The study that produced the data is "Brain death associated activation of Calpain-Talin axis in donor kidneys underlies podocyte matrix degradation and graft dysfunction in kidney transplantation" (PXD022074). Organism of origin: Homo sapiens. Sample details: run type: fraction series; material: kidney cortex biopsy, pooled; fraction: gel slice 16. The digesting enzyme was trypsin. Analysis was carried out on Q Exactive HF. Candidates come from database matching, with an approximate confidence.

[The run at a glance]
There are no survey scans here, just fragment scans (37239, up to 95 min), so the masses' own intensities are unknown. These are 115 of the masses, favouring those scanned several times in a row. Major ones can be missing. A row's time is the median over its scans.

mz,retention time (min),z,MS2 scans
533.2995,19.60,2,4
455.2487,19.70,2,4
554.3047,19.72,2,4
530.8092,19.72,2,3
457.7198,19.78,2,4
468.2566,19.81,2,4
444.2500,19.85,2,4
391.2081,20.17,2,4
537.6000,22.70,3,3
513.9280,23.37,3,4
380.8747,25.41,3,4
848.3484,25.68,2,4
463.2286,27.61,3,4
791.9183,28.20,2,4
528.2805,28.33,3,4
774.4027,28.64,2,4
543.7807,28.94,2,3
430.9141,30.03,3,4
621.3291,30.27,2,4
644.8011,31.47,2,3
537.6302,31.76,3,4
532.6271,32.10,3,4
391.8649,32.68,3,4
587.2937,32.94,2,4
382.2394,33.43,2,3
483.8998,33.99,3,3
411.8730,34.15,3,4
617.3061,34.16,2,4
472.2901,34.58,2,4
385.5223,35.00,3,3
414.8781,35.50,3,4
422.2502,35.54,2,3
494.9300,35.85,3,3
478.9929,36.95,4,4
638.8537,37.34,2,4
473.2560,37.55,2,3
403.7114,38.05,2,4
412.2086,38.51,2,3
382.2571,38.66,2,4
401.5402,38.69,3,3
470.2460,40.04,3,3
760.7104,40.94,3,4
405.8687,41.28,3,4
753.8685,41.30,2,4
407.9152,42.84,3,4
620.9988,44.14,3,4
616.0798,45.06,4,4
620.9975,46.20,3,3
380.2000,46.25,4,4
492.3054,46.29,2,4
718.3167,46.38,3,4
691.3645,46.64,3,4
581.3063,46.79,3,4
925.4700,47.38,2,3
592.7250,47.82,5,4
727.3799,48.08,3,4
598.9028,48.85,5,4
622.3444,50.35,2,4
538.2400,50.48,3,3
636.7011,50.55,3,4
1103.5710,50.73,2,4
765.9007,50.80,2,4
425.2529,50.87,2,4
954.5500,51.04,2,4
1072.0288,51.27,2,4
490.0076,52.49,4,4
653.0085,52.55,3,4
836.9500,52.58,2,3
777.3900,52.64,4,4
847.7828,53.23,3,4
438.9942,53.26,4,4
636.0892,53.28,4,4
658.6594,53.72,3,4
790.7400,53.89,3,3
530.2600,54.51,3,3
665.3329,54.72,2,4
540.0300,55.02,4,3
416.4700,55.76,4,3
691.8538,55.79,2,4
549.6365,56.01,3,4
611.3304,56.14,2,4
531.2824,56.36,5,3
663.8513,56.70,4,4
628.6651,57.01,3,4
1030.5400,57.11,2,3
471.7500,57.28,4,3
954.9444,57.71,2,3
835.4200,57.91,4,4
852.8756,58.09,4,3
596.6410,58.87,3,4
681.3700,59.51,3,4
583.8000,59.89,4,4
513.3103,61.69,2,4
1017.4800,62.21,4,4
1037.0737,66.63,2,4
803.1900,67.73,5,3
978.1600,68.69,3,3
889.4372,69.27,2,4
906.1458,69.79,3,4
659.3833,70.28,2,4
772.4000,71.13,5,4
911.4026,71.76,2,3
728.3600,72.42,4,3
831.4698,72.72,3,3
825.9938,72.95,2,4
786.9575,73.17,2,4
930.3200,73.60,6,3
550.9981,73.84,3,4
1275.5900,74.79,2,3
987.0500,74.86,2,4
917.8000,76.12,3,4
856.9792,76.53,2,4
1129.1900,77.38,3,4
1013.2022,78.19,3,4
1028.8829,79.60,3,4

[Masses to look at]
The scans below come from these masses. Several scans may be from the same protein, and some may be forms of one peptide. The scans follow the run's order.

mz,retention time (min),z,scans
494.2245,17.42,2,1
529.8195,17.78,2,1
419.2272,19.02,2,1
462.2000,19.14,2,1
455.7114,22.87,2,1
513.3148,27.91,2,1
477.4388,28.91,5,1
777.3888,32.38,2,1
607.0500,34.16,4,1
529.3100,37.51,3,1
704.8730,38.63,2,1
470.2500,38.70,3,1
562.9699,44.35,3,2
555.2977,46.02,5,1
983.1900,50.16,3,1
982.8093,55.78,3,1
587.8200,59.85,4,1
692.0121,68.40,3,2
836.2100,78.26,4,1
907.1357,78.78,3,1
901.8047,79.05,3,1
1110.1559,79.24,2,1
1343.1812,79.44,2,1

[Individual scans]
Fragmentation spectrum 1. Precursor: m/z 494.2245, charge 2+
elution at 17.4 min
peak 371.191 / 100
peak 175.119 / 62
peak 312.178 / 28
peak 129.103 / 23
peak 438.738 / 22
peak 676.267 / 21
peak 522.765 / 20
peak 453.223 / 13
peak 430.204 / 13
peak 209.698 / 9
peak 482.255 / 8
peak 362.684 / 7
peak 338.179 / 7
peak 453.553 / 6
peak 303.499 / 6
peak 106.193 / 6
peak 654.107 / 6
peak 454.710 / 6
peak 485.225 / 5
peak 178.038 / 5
Assignments: none made
Best match: unidentified

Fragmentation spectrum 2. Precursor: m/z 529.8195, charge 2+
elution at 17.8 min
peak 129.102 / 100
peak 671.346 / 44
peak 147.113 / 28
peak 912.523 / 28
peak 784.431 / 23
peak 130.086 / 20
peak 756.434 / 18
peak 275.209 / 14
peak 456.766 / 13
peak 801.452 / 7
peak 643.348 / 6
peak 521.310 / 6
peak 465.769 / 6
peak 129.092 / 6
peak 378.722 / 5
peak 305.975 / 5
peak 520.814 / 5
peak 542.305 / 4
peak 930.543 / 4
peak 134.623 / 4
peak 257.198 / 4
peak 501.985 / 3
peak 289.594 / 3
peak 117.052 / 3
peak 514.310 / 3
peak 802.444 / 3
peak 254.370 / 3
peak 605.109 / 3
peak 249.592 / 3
Assignments: 147.113 -> y1 +K | 275.209 -> y2 +K | 930.543 -> y7 | 465.769 -> y7(2+) | 671.346 -> b5 | 784.431 -> b6 +L | 912.523 -> b7 +K | 456.766 -> b7(2+) | 129.102 -> y1-H2O | 130.086 -> y1-NH3 | 257.198 -> y2-H2O | 643.348 -> a5 | 756.434 -> a6 | 520.814 -> precursor-H2O(2+) | 521.310 -> precursor-NH3(2+)
Best match: KNIEWLKK
Confidence: 85%
Protein: Secretogranin-3 (SCG3, Q8WXD2)

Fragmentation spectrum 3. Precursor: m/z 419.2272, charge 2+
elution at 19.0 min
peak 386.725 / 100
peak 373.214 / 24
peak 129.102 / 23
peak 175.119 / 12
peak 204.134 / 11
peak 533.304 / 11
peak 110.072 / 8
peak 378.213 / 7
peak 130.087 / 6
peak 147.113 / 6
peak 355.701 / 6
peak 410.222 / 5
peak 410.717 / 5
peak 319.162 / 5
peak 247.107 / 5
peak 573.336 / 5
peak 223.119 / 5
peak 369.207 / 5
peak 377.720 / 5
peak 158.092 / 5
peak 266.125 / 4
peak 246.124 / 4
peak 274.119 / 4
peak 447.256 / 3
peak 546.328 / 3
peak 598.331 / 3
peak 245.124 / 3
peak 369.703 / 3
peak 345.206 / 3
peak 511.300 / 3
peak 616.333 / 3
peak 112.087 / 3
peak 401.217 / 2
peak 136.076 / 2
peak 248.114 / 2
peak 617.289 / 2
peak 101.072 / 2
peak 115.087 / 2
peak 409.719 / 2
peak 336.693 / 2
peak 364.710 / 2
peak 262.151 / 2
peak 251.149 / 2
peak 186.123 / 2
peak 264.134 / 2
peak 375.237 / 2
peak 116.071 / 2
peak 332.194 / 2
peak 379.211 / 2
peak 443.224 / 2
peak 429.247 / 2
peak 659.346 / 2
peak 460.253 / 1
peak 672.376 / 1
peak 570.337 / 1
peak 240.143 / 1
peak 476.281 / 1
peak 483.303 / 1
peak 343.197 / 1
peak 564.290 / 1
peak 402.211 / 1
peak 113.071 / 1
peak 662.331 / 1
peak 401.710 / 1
Assignments: 147.113 -> y1 +K | 204.134 -> y2 +G | 319.162 -> y3 +D | 447.256 -> y4 +K | 546.328 -> y5 +V | 129.102 -> y1-H2O | 130.087 -> y1-NH3 | 186.123 -> y2-H2O | 429.247 -> y4-H2O | 274.119 -> b2-H2O | 617.289 -> b5-NH3 | 101.072 -> a1 | 264.134 -> a2 | 410.222 -> precursor-H2O(2+) | 410.717 -> precursor-NH3(2+) | 136.076 -> imm Y
Best match: QYVKDGK
Confidence: 98%
Protein: Inorganic pyrophosphatase 2, mitochondrial (PPA2, Q9H2U2)

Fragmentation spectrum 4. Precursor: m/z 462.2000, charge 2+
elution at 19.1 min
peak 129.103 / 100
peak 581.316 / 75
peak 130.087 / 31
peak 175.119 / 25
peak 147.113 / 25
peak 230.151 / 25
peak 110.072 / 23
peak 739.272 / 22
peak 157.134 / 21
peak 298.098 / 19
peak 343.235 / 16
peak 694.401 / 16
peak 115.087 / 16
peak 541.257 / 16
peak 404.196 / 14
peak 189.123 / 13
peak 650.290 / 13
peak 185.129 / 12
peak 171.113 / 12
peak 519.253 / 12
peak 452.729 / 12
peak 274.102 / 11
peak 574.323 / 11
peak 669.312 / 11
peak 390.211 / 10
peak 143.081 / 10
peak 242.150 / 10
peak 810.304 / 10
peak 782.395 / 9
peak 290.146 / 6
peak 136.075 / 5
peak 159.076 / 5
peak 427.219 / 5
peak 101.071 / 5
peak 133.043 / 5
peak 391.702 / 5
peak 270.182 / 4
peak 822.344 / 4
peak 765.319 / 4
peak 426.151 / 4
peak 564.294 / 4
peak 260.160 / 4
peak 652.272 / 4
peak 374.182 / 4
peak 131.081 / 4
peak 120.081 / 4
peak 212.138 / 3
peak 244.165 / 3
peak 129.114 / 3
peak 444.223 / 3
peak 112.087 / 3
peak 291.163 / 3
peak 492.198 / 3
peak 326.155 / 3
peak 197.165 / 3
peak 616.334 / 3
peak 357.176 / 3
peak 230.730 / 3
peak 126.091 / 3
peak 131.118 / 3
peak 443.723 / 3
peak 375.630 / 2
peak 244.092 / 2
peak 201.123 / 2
Assignments: 175.119 -> y1 +R | 390.211 -> y3 +SQ | 519.253 -> y4 +E | 650.290 -> y5 +M | 765.319 -> y6 +D | 822.344 -> y7 +G | 159.076 -> b2 +TG | 274.102 -> b3 +D | 131.081 -> a2 | 101.071 -> imm Q | 112.087 -> imm R-NH3 | 129.114 -> imm R
Best match: TGDMESQR
Confidence: 90%
Protein: Tubulin-specific chaperone C (TBCC, Q15814)

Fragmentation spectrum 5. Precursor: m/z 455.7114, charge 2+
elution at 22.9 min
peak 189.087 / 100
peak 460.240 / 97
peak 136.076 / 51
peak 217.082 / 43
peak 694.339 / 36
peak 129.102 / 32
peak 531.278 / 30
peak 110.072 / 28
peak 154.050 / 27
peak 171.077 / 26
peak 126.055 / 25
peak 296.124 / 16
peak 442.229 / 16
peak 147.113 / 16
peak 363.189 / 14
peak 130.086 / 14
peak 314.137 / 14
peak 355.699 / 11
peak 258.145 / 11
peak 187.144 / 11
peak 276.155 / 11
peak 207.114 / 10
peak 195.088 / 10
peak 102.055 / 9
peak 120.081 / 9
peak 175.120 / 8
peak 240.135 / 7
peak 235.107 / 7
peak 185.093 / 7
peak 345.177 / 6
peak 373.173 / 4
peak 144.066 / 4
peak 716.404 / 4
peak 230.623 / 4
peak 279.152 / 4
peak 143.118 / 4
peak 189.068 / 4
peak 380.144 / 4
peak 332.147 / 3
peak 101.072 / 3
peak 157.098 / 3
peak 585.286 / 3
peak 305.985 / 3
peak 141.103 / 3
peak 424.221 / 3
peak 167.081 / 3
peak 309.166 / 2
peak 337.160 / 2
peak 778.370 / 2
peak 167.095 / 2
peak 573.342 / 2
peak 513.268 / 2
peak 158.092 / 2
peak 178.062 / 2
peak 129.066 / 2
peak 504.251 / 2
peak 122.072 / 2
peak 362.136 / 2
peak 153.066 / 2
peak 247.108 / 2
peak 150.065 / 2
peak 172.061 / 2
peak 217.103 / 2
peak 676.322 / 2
Assignments: 147.113 -> y1 +K | 276.155 -> y2 +E | 363.189 -> y3 +S | 460.240 -> y4 +P | 230.623 -> y4(2+) | 531.278 -> y5 +A | 694.339 -> y6 +Y | 217.082 -> b2 +SE | 380.144 -> b3 +Y | 129.102 -> y1-H2O | 130.086 -> y1-NH3 | 258.145 -> y2-H2O | 345.177 -> y3-H2O | 442.229 -> y4-H2O | 513.268 -> y5-H2O | 362.136 -> b3-H2O | 189.087 -> a2 | 157.098 -> internal PS-CO | 167.081 -> internal PS-H2O | 185.093 -> internal PS | 207.114 -> internal YA-CO | 235.107 -> internal YA | 296.124 -> internal PSE-H2O | 314.137 -> internal PSE | 102.055 -> imm E | 136.076 -> imm Y
Best match: SEYAPSEK
Confidence: 99%
Protein: Phytanoyl-CoA dioxygenase, peroxisomal (PHYH, O14832)

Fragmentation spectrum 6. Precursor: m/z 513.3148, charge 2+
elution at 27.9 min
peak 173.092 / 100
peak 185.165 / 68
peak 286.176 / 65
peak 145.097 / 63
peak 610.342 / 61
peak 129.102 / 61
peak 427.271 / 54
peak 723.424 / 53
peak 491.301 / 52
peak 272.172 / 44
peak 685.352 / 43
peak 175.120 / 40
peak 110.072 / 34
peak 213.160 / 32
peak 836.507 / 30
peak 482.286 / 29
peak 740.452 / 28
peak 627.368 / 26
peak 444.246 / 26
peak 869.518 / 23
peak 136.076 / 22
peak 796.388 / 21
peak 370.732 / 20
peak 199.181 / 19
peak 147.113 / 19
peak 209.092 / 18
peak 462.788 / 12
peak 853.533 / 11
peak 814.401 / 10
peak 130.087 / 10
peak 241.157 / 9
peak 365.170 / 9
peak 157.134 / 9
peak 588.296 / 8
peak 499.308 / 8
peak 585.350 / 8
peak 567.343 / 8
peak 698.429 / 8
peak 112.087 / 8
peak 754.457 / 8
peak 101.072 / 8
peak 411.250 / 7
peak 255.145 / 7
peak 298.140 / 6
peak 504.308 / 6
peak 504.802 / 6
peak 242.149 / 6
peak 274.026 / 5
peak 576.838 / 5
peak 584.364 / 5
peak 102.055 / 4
Assignments: 175.120 -> y1 +R | 272.172 -> y2 +P | 499.308 -> y4 +AR | 627.368 -> y5 +Q | 740.452 -> y6 +L | 370.732 -> y6(2+) | 853.533 -> y7 +L | 427.271 -> y7(2+) | 462.788 -> y8(2+) +A | 173.092 -> b2 +TA | 286.176 -> b3 +L | 754.457 -> b7 | 255.145 -> y2-NH3 | 411.250 -> y3-NH3 | 482.286 -> y4-NH3 | 610.342 -> y5-NH3 | 723.424 -> y6-NH3 | 836.507 -> y7-NH3 | 145.097 -> a2 | 504.308 -> precursor-H2O(2+) | 504.802 -> precursor-NH3(2+) | 242.149 -> internal LQ | 101.072 -> imm Q | 112.087 -> imm R-NH3
Best match: TALLQARPR
Confidence: 99%
Protein: Sideroflexin-5 (SFXN5, Q8TD22)

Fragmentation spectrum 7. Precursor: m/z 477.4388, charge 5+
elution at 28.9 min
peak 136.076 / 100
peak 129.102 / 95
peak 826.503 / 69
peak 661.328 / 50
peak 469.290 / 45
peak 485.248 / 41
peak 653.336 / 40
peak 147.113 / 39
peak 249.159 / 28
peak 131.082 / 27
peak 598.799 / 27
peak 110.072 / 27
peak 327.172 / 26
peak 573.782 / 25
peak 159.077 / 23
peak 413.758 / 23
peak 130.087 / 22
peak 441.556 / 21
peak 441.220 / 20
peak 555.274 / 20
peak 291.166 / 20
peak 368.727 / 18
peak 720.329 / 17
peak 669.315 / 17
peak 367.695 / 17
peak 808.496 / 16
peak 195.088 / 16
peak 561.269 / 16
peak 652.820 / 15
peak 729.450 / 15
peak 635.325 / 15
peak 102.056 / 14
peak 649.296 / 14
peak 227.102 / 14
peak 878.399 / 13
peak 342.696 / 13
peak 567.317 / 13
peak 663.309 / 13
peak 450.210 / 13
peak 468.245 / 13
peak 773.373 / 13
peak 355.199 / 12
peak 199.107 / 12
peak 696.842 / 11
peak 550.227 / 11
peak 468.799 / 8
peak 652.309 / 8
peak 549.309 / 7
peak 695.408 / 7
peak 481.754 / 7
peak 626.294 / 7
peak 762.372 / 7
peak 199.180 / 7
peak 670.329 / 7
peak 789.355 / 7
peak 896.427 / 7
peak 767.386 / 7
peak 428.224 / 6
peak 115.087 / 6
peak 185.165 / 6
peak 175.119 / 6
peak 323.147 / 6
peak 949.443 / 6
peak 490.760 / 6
Assignments: 147.113 -> y1 +K | 291.166 -> y3 +GS | 428.224 -> y4 +H | 485.248 -> y5 +G | 653.336 -> y7 +PA | 327.172 -> y7(2+) | 767.386 -> y8 +N | 896.427 -> y9 +E | 661.328 -> y13(2+) | 441.220 -> y13(3+) | 696.842 -> y14(2+) +A | 663.309 -> b5 | 762.372 -> b6 +V | 129.102 -> y1-H2O | 130.087 -> y1-NH3 | 635.325 -> y7-H2O | 878.399 -> y9-H2O | 949.443 -> y10-H2O | 652.820 -> y13-NH3(2+) | 323.147 -> b5-H2O(2+) | 249.159 -> a2 | 131.082 -> internal AS-CO | 159.077 -> internal AS | 195.088 -> internal GH | 199.107 -> internal PE-CO | 227.102 -> internal PE | 355.199 -> internal PEK | 550.227 -> internal YDRD | 555.274 -> internal PEKAE | 669.315 -> internal PEKAEN | 102.056 -> imm E | 110.072 -> imm H | 136.076 -> imm Y | 441.556 -> y13(3+) isotope
Best match: LYDRDVASAAPEKAENPAGHGSK
Confidence: 99%
Protein: Polymerase delta-interacting protein 2 (POLDIP2, Q9Y2S7)
Further peaks fit a co-eluting peptide: KPIQEVLK, charge 2, m/z 477.80; its peaks: 695.408 -> b6 | 729.450 -> y6 | 808.496 -> b7 | 826.503 -> y7

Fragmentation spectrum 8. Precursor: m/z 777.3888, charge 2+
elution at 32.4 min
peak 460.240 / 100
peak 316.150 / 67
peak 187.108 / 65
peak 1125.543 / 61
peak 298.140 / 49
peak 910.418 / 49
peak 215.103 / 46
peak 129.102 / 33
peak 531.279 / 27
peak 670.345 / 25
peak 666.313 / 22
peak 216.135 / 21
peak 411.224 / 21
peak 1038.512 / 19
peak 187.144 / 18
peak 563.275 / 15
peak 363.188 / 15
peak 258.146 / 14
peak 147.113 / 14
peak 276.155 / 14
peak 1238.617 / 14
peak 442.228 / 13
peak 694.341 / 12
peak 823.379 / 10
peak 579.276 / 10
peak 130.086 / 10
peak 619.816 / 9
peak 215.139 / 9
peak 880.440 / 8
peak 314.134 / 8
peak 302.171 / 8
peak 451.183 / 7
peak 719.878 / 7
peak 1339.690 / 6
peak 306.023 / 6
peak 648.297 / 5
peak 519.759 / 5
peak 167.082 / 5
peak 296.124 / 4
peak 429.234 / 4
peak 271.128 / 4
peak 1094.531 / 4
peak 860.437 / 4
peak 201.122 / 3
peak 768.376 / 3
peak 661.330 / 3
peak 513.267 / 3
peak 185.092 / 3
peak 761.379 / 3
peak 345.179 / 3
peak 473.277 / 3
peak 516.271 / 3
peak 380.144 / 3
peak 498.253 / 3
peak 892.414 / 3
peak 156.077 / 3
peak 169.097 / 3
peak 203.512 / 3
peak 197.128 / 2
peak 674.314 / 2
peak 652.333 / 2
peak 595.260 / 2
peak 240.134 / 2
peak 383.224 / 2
Against scan 5, this peptide measures about 643.35 Da heavier. Recurring here: that scan's y1, y2, y3, y4, y5 and y6. Moved by the same mass: that scan's b2 to 860.437 (b8 here).
Assignments: 147.113 -> y1 +K | 276.155 -> y2 +E | 363.188 -> y3 +S | 460.240 -> y4 +P | 531.279 -> y5 +A | 694.341 -> y6 +Y | 823.379 -> y7 +E | 910.418 -> y8 +S | 1038.512 -> y9 +K | 519.759 -> y9(2+) | 1125.543 -> y10 +S | 563.275 -> y10(2+) | 1238.617 -> y11 +I | 619.816 -> y11(2+) | 670.345 -> y12(2+) +T | 719.878 -> y13(2+) +V | 215.103 -> b2 +DV | 316.150 -> b3 +T | 429.234 -> b4 +I | 516.271 -> b5 +S | 860.437 -> b8 +KSE | 1094.531 -> b10 +YA | 129.102 -> y1-H2O | 130.086 -> y1-NH3 | 258.146 -> y2-H2O | 345.179 -> y3-H2O | 442.228 -> y4-H2O | 513.267 -> y5-H2O | 892.414 -> y8-H2O | 661.330 -> y12-H2O(2+) | 298.140 -> b3-H2O | 411.224 -> b4-H2O | 498.253 -> b5-H2O | 187.108 -> a2 | 768.376 -> precursor-H2O(2+) | 167.082 -> internal PS-H2O | 169.097 -> internal AP | 185.092 -> internal PS | 187.144 -> internal TI-CO | 197.128 -> internal TI-H2O | 201.122 -> internal VT | 215.139 -> internal TI | 216.135 -> internal SK | 296.124 -> internal PSE-H2O | 302.171 -> internal TIS | 314.134 -> internal PSE | 380.144 -> internal SEY | 451.183 -> internal SEYA
Best match: DVTISKSEYAPSEK
Confidence: 99%
Protein: Phytanoyl-CoA dioxygenase, peroxisomal (PHYH, O14832)

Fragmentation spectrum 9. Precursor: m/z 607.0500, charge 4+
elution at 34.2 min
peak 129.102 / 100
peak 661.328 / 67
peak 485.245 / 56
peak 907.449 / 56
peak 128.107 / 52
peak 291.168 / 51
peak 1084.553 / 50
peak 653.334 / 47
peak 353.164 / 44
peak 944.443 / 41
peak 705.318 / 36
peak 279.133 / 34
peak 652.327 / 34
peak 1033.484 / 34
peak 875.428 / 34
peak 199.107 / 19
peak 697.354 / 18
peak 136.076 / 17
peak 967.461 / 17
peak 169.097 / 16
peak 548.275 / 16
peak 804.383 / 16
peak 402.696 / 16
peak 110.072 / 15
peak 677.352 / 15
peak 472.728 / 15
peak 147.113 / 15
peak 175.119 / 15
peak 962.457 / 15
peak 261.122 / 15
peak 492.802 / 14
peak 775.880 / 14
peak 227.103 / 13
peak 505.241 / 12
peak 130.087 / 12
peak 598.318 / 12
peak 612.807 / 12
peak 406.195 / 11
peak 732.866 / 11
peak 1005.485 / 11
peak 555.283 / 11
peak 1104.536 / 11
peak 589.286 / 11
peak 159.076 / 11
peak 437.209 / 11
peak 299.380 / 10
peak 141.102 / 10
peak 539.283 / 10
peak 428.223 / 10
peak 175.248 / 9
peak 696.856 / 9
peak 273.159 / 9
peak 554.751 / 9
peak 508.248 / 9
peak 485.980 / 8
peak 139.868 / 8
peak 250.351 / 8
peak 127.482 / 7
Against scan 7, this peptide measures about 42.01 Da heavier. Shared peaks include that scan's y1, y3, y4, y5, y7, y13(2+) and y14(2+). Shifted by that mass: scan 7's b5 to 705.318, b6 to 804.383.
Assignments: 147.113 -> y1 +K | 291.168 -> y3 +GS | 428.223 -> y4 +H | 485.245 -> y5 +G | 653.334 -> y7 +PA | 967.461 -> y10 +AEN | 548.275 -> y11(2+) +K | 612.807 -> y12(2+) +E | 661.328 -> y13(2+) +P | 696.856 -> y14(2+) +A | 775.880 -> y16(2+) +SA | 705.318 -> b5 | 353.164 -> b5(2+) | 804.383 -> b6 +V | 402.696 -> b6(2+) | 875.428 -> b7 +A | 962.457 -> b8 +S | 1033.484 -> b9 +A | 1104.536 -> b10 +A | 129.102 -> y1-H2O | 130.087 -> y1-NH3 | 273.159 -> y3-H2O | 539.283 -> y11-H2O(2+) | 652.327 -> y13-H2O(2+) | 944.443 -> b8-H2O | 472.728 -> b8-H2O(2+) | 508.248 -> b9-H2O(2+) | 128.107 -> a1 | 406.195 -> a3 | 141.102 -> internal AP-CO | 159.076 -> internal AS | 169.097 -> internal AP | 199.107 -> internal PE-CO | 227.103 -> internal PE | 110.072 -> imm H | 136.076 -> imm Y
Best match: [+42.0106]-LYDRDVASAAPEKAENPAGHGSK
Confidence: 85%
Protein: Polymerase delta-interacting protein 2 (POLDIP2, Q9Y2S7)

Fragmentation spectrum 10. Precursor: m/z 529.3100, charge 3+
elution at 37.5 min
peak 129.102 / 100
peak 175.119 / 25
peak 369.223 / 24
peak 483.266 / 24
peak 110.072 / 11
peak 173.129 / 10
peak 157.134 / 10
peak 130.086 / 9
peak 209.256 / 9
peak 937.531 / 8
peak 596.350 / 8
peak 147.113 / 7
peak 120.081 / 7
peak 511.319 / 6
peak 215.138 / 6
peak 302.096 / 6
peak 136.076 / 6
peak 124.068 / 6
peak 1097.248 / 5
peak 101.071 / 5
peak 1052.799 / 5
Assignments: 175.119 -> y1 +R | 369.223 -> y3 +PP | 483.266 -> y4 +N | 596.350 -> y5 +L | 136.076 -> imm Y
Best match: VKEYKVEILNPPR as its M+1 isotope
Confidence: 90%
Protein: Ubiquitin-like domain-containing CTD phosphatase 1 (UBLCP1, Q8WVY7)

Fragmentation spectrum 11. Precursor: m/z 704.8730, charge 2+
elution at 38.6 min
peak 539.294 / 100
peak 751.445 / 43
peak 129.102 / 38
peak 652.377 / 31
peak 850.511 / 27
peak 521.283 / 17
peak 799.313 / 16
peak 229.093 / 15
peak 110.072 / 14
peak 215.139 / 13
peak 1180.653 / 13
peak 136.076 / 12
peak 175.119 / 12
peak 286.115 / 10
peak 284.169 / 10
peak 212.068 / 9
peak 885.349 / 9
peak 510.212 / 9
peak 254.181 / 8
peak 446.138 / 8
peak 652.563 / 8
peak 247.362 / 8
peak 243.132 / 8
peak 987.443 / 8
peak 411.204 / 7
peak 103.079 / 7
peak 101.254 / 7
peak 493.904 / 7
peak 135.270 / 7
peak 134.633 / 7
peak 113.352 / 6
Assignments: 284.169 -> y2 +HK | 539.294 -> y5 +PGT | 652.377 -> y6 +L | 751.445 -> y7 +V | 850.511 -> y8 +V | 1180.653 -> y11 +GC[+57.0215]L | 229.093 -> b2 +NN | 286.115 -> b3 +G | 446.138 -> b4 +C[+57.0215] | 129.102 -> y1-H2O | 521.283 -> y5-H2O | 212.068 -> b2-NH3 | 110.072 -> imm H
Best match: NNGC[+57.0215]LVVLPGTHK
Confidence: 99%
Protein: Phytanoyl-CoA dioxygenase, peroxisomal (PHYH, O14832)

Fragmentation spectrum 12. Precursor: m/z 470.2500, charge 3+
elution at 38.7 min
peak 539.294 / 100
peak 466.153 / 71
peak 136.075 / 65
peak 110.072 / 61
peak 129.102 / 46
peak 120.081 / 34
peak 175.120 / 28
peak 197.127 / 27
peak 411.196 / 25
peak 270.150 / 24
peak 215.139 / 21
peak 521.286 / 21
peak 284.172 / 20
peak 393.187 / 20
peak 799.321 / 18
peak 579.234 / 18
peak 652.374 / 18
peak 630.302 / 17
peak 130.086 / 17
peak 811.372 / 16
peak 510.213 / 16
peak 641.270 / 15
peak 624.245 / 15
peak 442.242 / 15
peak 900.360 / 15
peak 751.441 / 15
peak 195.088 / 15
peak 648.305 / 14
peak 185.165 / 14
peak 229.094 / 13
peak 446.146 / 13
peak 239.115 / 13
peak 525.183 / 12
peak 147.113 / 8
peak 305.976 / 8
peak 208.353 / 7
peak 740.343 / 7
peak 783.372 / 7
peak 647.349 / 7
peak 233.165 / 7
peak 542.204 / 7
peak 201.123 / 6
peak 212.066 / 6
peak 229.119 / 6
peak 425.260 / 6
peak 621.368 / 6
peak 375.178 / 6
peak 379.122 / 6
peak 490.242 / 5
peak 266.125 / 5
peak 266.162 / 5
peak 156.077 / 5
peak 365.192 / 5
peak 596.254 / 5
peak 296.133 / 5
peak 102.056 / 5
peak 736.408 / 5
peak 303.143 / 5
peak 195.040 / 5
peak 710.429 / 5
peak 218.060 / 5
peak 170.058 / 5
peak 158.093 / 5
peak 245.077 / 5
The same neutral mass as scan 11, in a different charge state and at about the same time. The peaks in common include scan 11's b2, b4, y2, y5, y6 and y7.
Assignments: 147.113 -> y1 +K | 284.172 -> y2 +H | 442.242 -> y4 +GT | 539.294 -> y5 +P | 270.150 -> y5(2+) | 652.374 -> y6 +L | 751.441 -> y7 +V | 229.094 -> b2 +NN | 446.146 -> b4 +GC[+57.0215] | 129.102 -> y1-H2O | 130.086 -> y1-NH3 | 266.162 -> y2-H2O | 521.286 -> y5-H2O | 212.066 -> b2-NH3 | 542.204 -> b5-NH3 | 641.270 -> b6-NH3 | 740.343 -> b7-NH3 | 296.133 -> internal GTH | 393.187 -> internal PGTH | 110.072 -> imm H
Best match: NNGC[+57.0215]LVVLPGTHK
Confidence: 99%
Protein: Phytanoyl-CoA dioxygenase, peroxisomal (PHYH, O14832)

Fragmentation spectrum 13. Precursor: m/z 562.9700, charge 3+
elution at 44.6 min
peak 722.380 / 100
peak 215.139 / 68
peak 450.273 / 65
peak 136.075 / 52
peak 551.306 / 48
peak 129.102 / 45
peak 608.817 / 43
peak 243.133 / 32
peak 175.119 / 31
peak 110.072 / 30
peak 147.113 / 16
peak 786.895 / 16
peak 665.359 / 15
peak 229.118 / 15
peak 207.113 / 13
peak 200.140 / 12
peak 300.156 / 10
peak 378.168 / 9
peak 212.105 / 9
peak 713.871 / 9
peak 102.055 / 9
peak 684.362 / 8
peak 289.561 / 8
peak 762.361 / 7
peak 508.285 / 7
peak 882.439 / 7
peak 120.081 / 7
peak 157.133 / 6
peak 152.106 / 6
Assignments: 175.119 -> y1 +R | 450.273 -> y7(2+) | 551.306 -> y9(2+) +SD | 608.817 -> y10(2+) +D | 665.359 -> y11(2+) +L | 722.380 -> y12(2+) +N | 786.895 -> y13(2+) +E | 243.133 -> b2 +LE | 713.871 -> y12-NH3(2+) | 215.139 -> a2 | 229.118 -> internal LD | 102.055 -> imm E
Best match: LENLDSDVVQLRER as its M+1 isotope
Confidence: 99%
Protein: Polymerase delta-interacting protein 2 (POLDIP2, Q9Y2S7)

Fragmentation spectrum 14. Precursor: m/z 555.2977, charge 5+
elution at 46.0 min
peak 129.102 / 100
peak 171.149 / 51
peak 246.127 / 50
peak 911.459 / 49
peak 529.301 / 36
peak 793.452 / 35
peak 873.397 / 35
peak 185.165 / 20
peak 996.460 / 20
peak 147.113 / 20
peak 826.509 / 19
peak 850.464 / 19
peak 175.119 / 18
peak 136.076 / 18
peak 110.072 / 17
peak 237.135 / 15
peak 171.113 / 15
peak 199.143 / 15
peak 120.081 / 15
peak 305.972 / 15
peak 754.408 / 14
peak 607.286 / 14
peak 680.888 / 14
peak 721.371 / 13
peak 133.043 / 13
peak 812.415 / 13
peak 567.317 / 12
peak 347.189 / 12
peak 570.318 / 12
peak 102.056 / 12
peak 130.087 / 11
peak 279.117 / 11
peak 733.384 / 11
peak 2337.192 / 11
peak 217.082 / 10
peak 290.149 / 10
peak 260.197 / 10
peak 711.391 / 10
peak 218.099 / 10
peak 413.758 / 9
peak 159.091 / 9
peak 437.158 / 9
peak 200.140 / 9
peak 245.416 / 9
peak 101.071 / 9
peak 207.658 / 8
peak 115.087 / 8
Assignments: 147.113 -> y1 +K | 260.197 -> y2 +L | 826.509 -> y7 | 413.758 -> y7(2+) | 680.888 -> y11(2+) | 793.452 -> y13(2+) +PQ | 529.301 -> y13(3+) | 850.464 -> y14(2+) +N | 567.317 -> y14(3+) | 200.140 -> b2 +AK | 570.318 -> b6 | 129.102 -> y1-H2O | 130.087 -> y1-NH3 | 101.071 -> imm Q | 102.056 -> imm E | 133.043 -> imm C(cam) | 136.076 -> imm Y
Best match: AKELGATEC[+57.0215]INPQDYKKPIQEVLK
Confidence: 90%
Protein: All-trans-retinol dehydrogenase [NAD(+)] ADH1B (ADH1B, P00325) (or a close relative)

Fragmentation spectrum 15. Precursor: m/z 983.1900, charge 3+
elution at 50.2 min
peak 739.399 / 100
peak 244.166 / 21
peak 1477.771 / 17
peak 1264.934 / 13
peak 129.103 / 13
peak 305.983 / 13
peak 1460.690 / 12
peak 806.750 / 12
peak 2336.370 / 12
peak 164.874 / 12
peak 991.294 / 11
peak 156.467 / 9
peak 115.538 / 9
Assignments: 244.166 -> y2 +PK | 1477.771 -> y14 | 739.399 -> y14(2+) | 129.103 -> y1-H2O
Best match: GKDAASSTKVDAAPGIPPAVESIQDSPLPK as its M+1 isotope
Confidence: 60%
Protein: Tubulin-specific chaperone C (TBCC, Q15814), if the peptide is right

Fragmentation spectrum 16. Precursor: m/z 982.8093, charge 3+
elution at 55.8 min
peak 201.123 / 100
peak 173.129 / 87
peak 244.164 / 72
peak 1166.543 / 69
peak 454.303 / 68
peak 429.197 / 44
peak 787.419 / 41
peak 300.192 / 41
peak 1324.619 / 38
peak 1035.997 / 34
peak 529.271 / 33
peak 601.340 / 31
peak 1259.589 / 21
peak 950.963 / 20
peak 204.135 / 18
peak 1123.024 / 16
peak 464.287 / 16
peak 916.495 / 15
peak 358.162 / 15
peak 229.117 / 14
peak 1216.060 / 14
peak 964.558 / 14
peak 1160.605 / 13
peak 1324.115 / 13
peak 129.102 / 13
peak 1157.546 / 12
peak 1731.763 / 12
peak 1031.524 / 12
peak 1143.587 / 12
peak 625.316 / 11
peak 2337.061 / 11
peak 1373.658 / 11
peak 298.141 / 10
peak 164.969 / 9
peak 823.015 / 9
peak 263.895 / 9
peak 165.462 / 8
Assignments: 204.135 -> y2 +GK | 464.287 -> y4 +FL | 601.340 -> y5 +H | 787.419 -> y6 +W | 1143.587 -> y9 +EQV | 1731.763 -> y14 | 1035.997 -> y17(2+) +PNK | 1123.024 -> y19(2+) +SS | 1166.543 -> y20(2+) +S | 1216.060 -> y21(2+) +V | 1259.589 -> y22(2+) +S | 1324.115 -> y23(2+) +E | 1373.658 -> y24(2+) +V | 201.123 -> b2 +SL | 300.192 -> b3 +V | 129.102 -> y1-H2O | 1157.546 -> y20-H2O(2+) | 173.129 -> a2 | 229.117 -> internal VE | 1324.619 -> y23(2+) isotope
Best match: SLVESVSSSPNKESNEEEQVWHFLGK
Confidence: 99%
Protein: Inorganic pyrophosphatase 2, mitochondrial (PPA2, Q9H2U2)

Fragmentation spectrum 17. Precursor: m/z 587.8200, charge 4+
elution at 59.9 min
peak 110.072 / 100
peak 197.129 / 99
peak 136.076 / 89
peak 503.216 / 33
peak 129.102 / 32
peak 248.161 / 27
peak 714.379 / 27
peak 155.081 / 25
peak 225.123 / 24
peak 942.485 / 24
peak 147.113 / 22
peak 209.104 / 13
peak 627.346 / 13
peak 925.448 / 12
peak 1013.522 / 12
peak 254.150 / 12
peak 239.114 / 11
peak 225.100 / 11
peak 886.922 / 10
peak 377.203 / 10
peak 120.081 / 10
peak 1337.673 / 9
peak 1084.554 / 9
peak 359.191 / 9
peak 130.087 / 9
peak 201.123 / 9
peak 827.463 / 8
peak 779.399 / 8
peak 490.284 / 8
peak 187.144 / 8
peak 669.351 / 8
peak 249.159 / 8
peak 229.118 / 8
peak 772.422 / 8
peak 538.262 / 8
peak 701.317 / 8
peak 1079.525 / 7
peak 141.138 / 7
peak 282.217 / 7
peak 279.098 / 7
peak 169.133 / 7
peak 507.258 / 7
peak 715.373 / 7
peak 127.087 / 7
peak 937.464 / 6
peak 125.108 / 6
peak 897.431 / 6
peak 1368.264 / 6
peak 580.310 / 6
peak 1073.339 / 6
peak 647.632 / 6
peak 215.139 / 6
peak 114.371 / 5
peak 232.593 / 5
Assignments: none made
Best match: none found

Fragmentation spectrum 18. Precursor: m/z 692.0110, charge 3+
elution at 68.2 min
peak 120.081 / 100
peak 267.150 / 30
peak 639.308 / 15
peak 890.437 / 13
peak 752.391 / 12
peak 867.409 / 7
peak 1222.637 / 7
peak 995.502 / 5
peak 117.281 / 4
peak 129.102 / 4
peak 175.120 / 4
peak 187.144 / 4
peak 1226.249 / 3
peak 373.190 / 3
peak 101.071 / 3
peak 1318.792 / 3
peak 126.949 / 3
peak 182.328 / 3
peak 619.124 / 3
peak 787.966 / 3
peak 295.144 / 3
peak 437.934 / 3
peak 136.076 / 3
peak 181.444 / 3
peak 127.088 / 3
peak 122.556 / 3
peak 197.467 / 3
Assignments: 175.120 -> y1 +R | 639.308 -> y4 +WMF | 752.391 -> y5 +I | 867.409 -> y6 +D | 995.502 -> y7 +K | 1222.637 -> y9 +NL | 890.437 -> y15(2+) | 295.144 -> b2 +FF | 267.150 -> a2 | 120.081 -> imm F
Best match: FFGAENSVNLKDIWMFR
Confidence: 90%
Protein: Phytanoyl-CoA dioxygenase, peroxisomal (PHYH, O14832)

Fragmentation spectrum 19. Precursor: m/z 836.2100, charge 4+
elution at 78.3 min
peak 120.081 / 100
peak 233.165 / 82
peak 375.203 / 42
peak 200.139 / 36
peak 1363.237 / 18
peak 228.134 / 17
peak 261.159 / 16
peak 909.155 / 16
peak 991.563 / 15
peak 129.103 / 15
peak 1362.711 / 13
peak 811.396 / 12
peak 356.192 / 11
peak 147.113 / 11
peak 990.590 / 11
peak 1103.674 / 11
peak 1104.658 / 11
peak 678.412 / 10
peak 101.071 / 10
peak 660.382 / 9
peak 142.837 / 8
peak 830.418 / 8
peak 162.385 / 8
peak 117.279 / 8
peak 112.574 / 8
Assignments: 147.113 -> y1 +K | 678.412 -> y6 | 990.590 -> y10 | 1103.674 -> y11 +L | 1362.711 -> y25(2+) | 261.159 -> b2 +FI | 375.203 -> b3 +N | 129.103 -> y1-H2O | 233.165 -> a2 | 200.139 -> internal IN-CO | 228.134 -> internal IN | 356.192 -> internal NLQ | 101.071 -> imm Q | 120.081 -> imm F
Best match: FINLQPSTLTDKWYGESQKLAAAVFSLAIK as its M+2 isotope
Confidence: 55%
Protein: Outer mitochondrial transmembrane helix translocase (ATAD1, Q8NBU5), if the peptide is right

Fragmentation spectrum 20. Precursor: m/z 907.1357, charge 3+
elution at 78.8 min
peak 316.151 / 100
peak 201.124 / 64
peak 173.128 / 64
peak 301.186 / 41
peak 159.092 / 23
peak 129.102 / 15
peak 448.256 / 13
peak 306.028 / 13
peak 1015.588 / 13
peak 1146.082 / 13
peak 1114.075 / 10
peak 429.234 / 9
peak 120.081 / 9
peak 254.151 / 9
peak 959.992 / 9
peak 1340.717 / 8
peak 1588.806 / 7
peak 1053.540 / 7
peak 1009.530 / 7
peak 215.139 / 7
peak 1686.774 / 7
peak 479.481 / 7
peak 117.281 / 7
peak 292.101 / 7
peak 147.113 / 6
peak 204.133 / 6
Assignments: 147.113 -> y1 +K | 204.133 -> y2 +G | 301.186 -> y3 +P | 448.256 -> y4 +F | 959.992 -> y17(2+) | 1009.530 -> y18(2+) +V | 1146.082 -> y20(2+) +WS | 201.124 -> b2 +SI | 316.151 -> b3 +D | 429.234 -> b4 +I | 129.102 -> y1-H2O | 173.128 -> a2 | 120.081 -> imm F | 159.092 -> imm W
Best match: SIDIWSVGC[+57.0215]ILAEM[+15.9949]LSNRPIFPGK
Confidence: 90%
Protein: Mitogen-activated protein kinase 1 (MAPK1, P28482) (or a close relative)

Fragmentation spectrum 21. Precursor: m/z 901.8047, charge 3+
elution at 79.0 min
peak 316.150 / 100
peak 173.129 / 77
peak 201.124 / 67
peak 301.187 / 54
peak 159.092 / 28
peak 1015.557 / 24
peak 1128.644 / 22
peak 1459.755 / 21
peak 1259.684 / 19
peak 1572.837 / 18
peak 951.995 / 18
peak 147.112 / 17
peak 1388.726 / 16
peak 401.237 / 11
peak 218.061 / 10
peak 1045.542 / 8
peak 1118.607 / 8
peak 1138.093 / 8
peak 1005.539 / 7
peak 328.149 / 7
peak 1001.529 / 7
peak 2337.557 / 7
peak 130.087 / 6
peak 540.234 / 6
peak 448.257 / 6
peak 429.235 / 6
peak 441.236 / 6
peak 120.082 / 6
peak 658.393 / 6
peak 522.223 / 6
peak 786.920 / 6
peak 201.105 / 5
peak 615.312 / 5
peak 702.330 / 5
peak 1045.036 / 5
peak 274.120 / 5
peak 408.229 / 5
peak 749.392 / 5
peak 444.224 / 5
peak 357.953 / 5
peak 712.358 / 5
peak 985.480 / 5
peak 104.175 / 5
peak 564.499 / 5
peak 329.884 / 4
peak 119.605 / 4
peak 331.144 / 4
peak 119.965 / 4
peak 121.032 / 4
Compared with scan 20, the neutral mass is about 15.99 Da lighter. Recurring here: that scan's b2, b3, b4, y1, y3 and y4. Moved by the same mass, divided by the ion's charge: that scan's y17(2+) to 951.995, y18(2+) to 1001.529, y20(2+) to 1138.093.
Assignments: 147.112 -> y1 +K | 301.187 -> y3 +PG | 448.257 -> y4 +F | 658.393 -> y6 +PI | 1015.557 -> y9 +SNR | 1128.644 -> y10 +L | 1259.684 -> y11 +M | 1388.726 -> y12 +E | 1459.755 -> y13 +A | 1572.837 -> y14 +L | 786.920 -> y14(2+) | 951.995 -> y17(2+) +GC[+57.0215]I | 1001.529 -> y18(2+) +V | 1045.036 -> y19(2+) +S | 1138.093 -> y20(2+) +W | 201.124 -> b2 +SI | 316.150 -> b3 +D | 429.235 -> b4 +I | 615.312 -> b5 +W | 702.330 -> b6 +S | 130.087 -> y1-NH3 | 173.129 -> a2 | 401.237 -> a4 | 274.120 -> internal C[+57.0215]I | 331.144 -> internal GC[+57.0215]I | 444.224 -> internal GC[+57.0215]IL | 120.082 -> imm F | 159.092 -> imm W | 1045.542 -> y19(2+) isotope
Best match: SIDIWSVGC[+57.0215]ILAEMLSNRPIFPGK
Confidence: 99%
Protein: Mitogen-activated protein kinase 1 (MAPK1, P28482) (or a close relative)

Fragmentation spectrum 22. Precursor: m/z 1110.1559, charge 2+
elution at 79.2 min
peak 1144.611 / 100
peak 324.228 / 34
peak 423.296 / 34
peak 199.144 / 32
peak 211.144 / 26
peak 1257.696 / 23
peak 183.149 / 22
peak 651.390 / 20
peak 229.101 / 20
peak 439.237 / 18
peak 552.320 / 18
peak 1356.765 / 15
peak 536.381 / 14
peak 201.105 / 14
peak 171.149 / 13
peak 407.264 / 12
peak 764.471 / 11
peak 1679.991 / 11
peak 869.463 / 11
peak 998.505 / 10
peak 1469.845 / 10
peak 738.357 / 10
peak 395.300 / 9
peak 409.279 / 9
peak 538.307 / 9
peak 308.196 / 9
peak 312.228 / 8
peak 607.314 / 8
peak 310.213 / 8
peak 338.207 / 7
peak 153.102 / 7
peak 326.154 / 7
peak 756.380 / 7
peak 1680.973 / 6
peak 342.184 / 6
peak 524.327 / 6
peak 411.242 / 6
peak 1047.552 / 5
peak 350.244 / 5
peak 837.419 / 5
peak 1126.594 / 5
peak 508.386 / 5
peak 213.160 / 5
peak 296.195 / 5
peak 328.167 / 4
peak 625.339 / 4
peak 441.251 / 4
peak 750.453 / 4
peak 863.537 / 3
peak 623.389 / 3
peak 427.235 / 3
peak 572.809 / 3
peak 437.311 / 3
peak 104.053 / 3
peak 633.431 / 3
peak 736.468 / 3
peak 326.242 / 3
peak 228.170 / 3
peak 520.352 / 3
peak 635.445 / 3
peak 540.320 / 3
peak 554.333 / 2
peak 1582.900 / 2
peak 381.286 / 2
Assignments: 607.314 -> y5 | 738.357 -> y6 +M | 837.419 -> y7 +V | 1047.552 -> y9 +PI | 1144.611 -> y10 +P | 572.809 -> y10(2+) | 1257.696 -> y11 +L | 1356.765 -> y12 +V | 1469.845 -> y13 +L | 1679.991 -> y15 +PI | 199.144 -> b2 +VV | 312.228 -> b3 +L | 409.279 -> b4 +P | 540.320 -> b5 +M | 750.453 -> b7 +PI | 863.537 -> b8 +L | 1126.594 -> y10-H2O | 171.149 -> a2 | 381.286 -> a4 | 308.196 -> internal LPP | 310.213 -> internal VLP | 324.228 -> internal PIL | 326.154 -> internal PMP | 326.242 -> internal ILV | 342.184 -> internal LPM | 407.264 -> internal VLPP | 423.296 -> internal PILV | 439.237 -> internal LPMP | 441.251 -> internal VLPM | 536.381 -> internal PILVL | 538.307 -> internal PPIVM | 552.320 -> internal PMPIL | 625.339 -> internal PPIVMS | 633.431 -> internal PILVLP | 651.390 -> internal PMPILV | 104.053 -> imm M
Best match: VVLPMPILVLPPIVMSMLEK
Confidence: 99%
Protein: Sideroflexin-5 (SFXN5, Q8TD22)

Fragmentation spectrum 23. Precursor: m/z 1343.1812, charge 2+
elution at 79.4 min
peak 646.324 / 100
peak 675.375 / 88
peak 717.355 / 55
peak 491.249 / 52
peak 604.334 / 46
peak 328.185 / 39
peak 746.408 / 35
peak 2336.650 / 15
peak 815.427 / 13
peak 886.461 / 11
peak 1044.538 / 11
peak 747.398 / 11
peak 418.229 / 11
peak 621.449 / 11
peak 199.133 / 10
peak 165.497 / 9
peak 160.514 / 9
Assignments: 418.229 -> y4 | 646.324 -> y6 +PM | 717.355 -> y7 +A | 328.185 -> b3 +[+26.0157]-TSL | 491.249 -> b4 +Y | 604.334 -> b5 +L | 675.375 -> b6 +A | 746.408 -> b7 +A | 815.427 -> b8-H2O | 886.461 -> b9-H2O | 1044.538 -> b11-H2O
Best match: [+26.0157]-TSLYLAASASAEFFADIALAPMEAAK
Confidence: 40%
Protein: Solute carrier family 25 member 3 (SLC25A3, Q00325), if the peptide is right

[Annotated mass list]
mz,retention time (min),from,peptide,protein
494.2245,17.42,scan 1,unknown,-
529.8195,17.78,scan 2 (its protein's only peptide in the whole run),KNIEWLKK,SCG3 (rests on one peptide)
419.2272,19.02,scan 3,QYVKDGK,PPA2
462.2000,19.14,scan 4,TGDMESQR,TBCC
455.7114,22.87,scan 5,SEYAPSEK,PHYH
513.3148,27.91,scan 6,TALLQARPR,SFXN5
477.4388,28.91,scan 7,LYDRDVASAAPEKAENPAGHGSK,POLDIP2
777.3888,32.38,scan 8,DVTISKSEYAPSEK,PHYH
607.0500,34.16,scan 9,[+42.0106]-LYDRDVASAAPEKAENPAGHGSK,POLDIP2
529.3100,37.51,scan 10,VKEYKVEILNPPR as its M+1 isotope,UBLCP1
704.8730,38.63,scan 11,NNGC[+57.0215]LVVLPGTHK,PHYH
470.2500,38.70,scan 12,NNGC[+57.0215]LVVLPGTHK,PHYH
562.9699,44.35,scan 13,LENLDSDVVQLRER as its M+1 isotope,POLDIP2
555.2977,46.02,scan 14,AKELGATEC[+57.0215]INPQDYKKPIQEVLK,ADH1B (or a close relative)
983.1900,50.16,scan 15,GKDAASSTKVDAAPGIPPAVESIQDSPLPK as its M+1 isotope (uncertain),"TBCC, if the peptide is right"
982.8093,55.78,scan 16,SLVESVSSSPNKESNEEEQVWHFLGK,PPA2
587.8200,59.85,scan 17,unknown,-
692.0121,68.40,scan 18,FFGAENSVNLKDIWMFR,PHYH
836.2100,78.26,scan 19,FINLQPSTLTDKWYGESQKLAAAVFSLAIK as its M+2 isotope (uncertain),"ATAD1, if the peptide is right"
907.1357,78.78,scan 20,SIDIWSVGC[+57.0215]ILAEM[+15.9949]LSNRPIFPGK,MAPK1 (or a close relative)
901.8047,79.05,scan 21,SIDIWSVGC[+57.0215]ILAEMLSNRPIFPGK,MAPK1 (or a close relative)
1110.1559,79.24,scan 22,VVLPMPILVLPPIVMSMLEK,SFXN5
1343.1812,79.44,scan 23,[+26.0157]-TSLYLAASASAEFFADIALAPMEAAK (only a guess),"SLC25A3, if the peptide is right"

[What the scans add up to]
- Scans 3 and 16: 2 peptides of Inorganic pyrophosphatase 2, mitochondrial (PPA2, Q9H2U2). These scans cover residues 119-125 and 309-334 of its 334 residues.
- Scans 5, 8, 11, 12 and 18: 4 peptides of Phytanoyl-CoA dioxygenase, peroxisomal (PHYH, O14832). These scans cover residues 103-116, 202-214 and 311-327 of its 338 residues.
- Scans 6 and 22: 2 peptides of Sideroflexin-5 (SFXN5, Q8TD22). These scans cover residues 257-285 of its 340 residues.
- Scans 7, 9 and 13: 2 peptides of Polymerase delta-interacting protein 2 (POLDIP2, Q9Y2S7). These scans cover residues 102-124 and 269-282 of its 368 residues.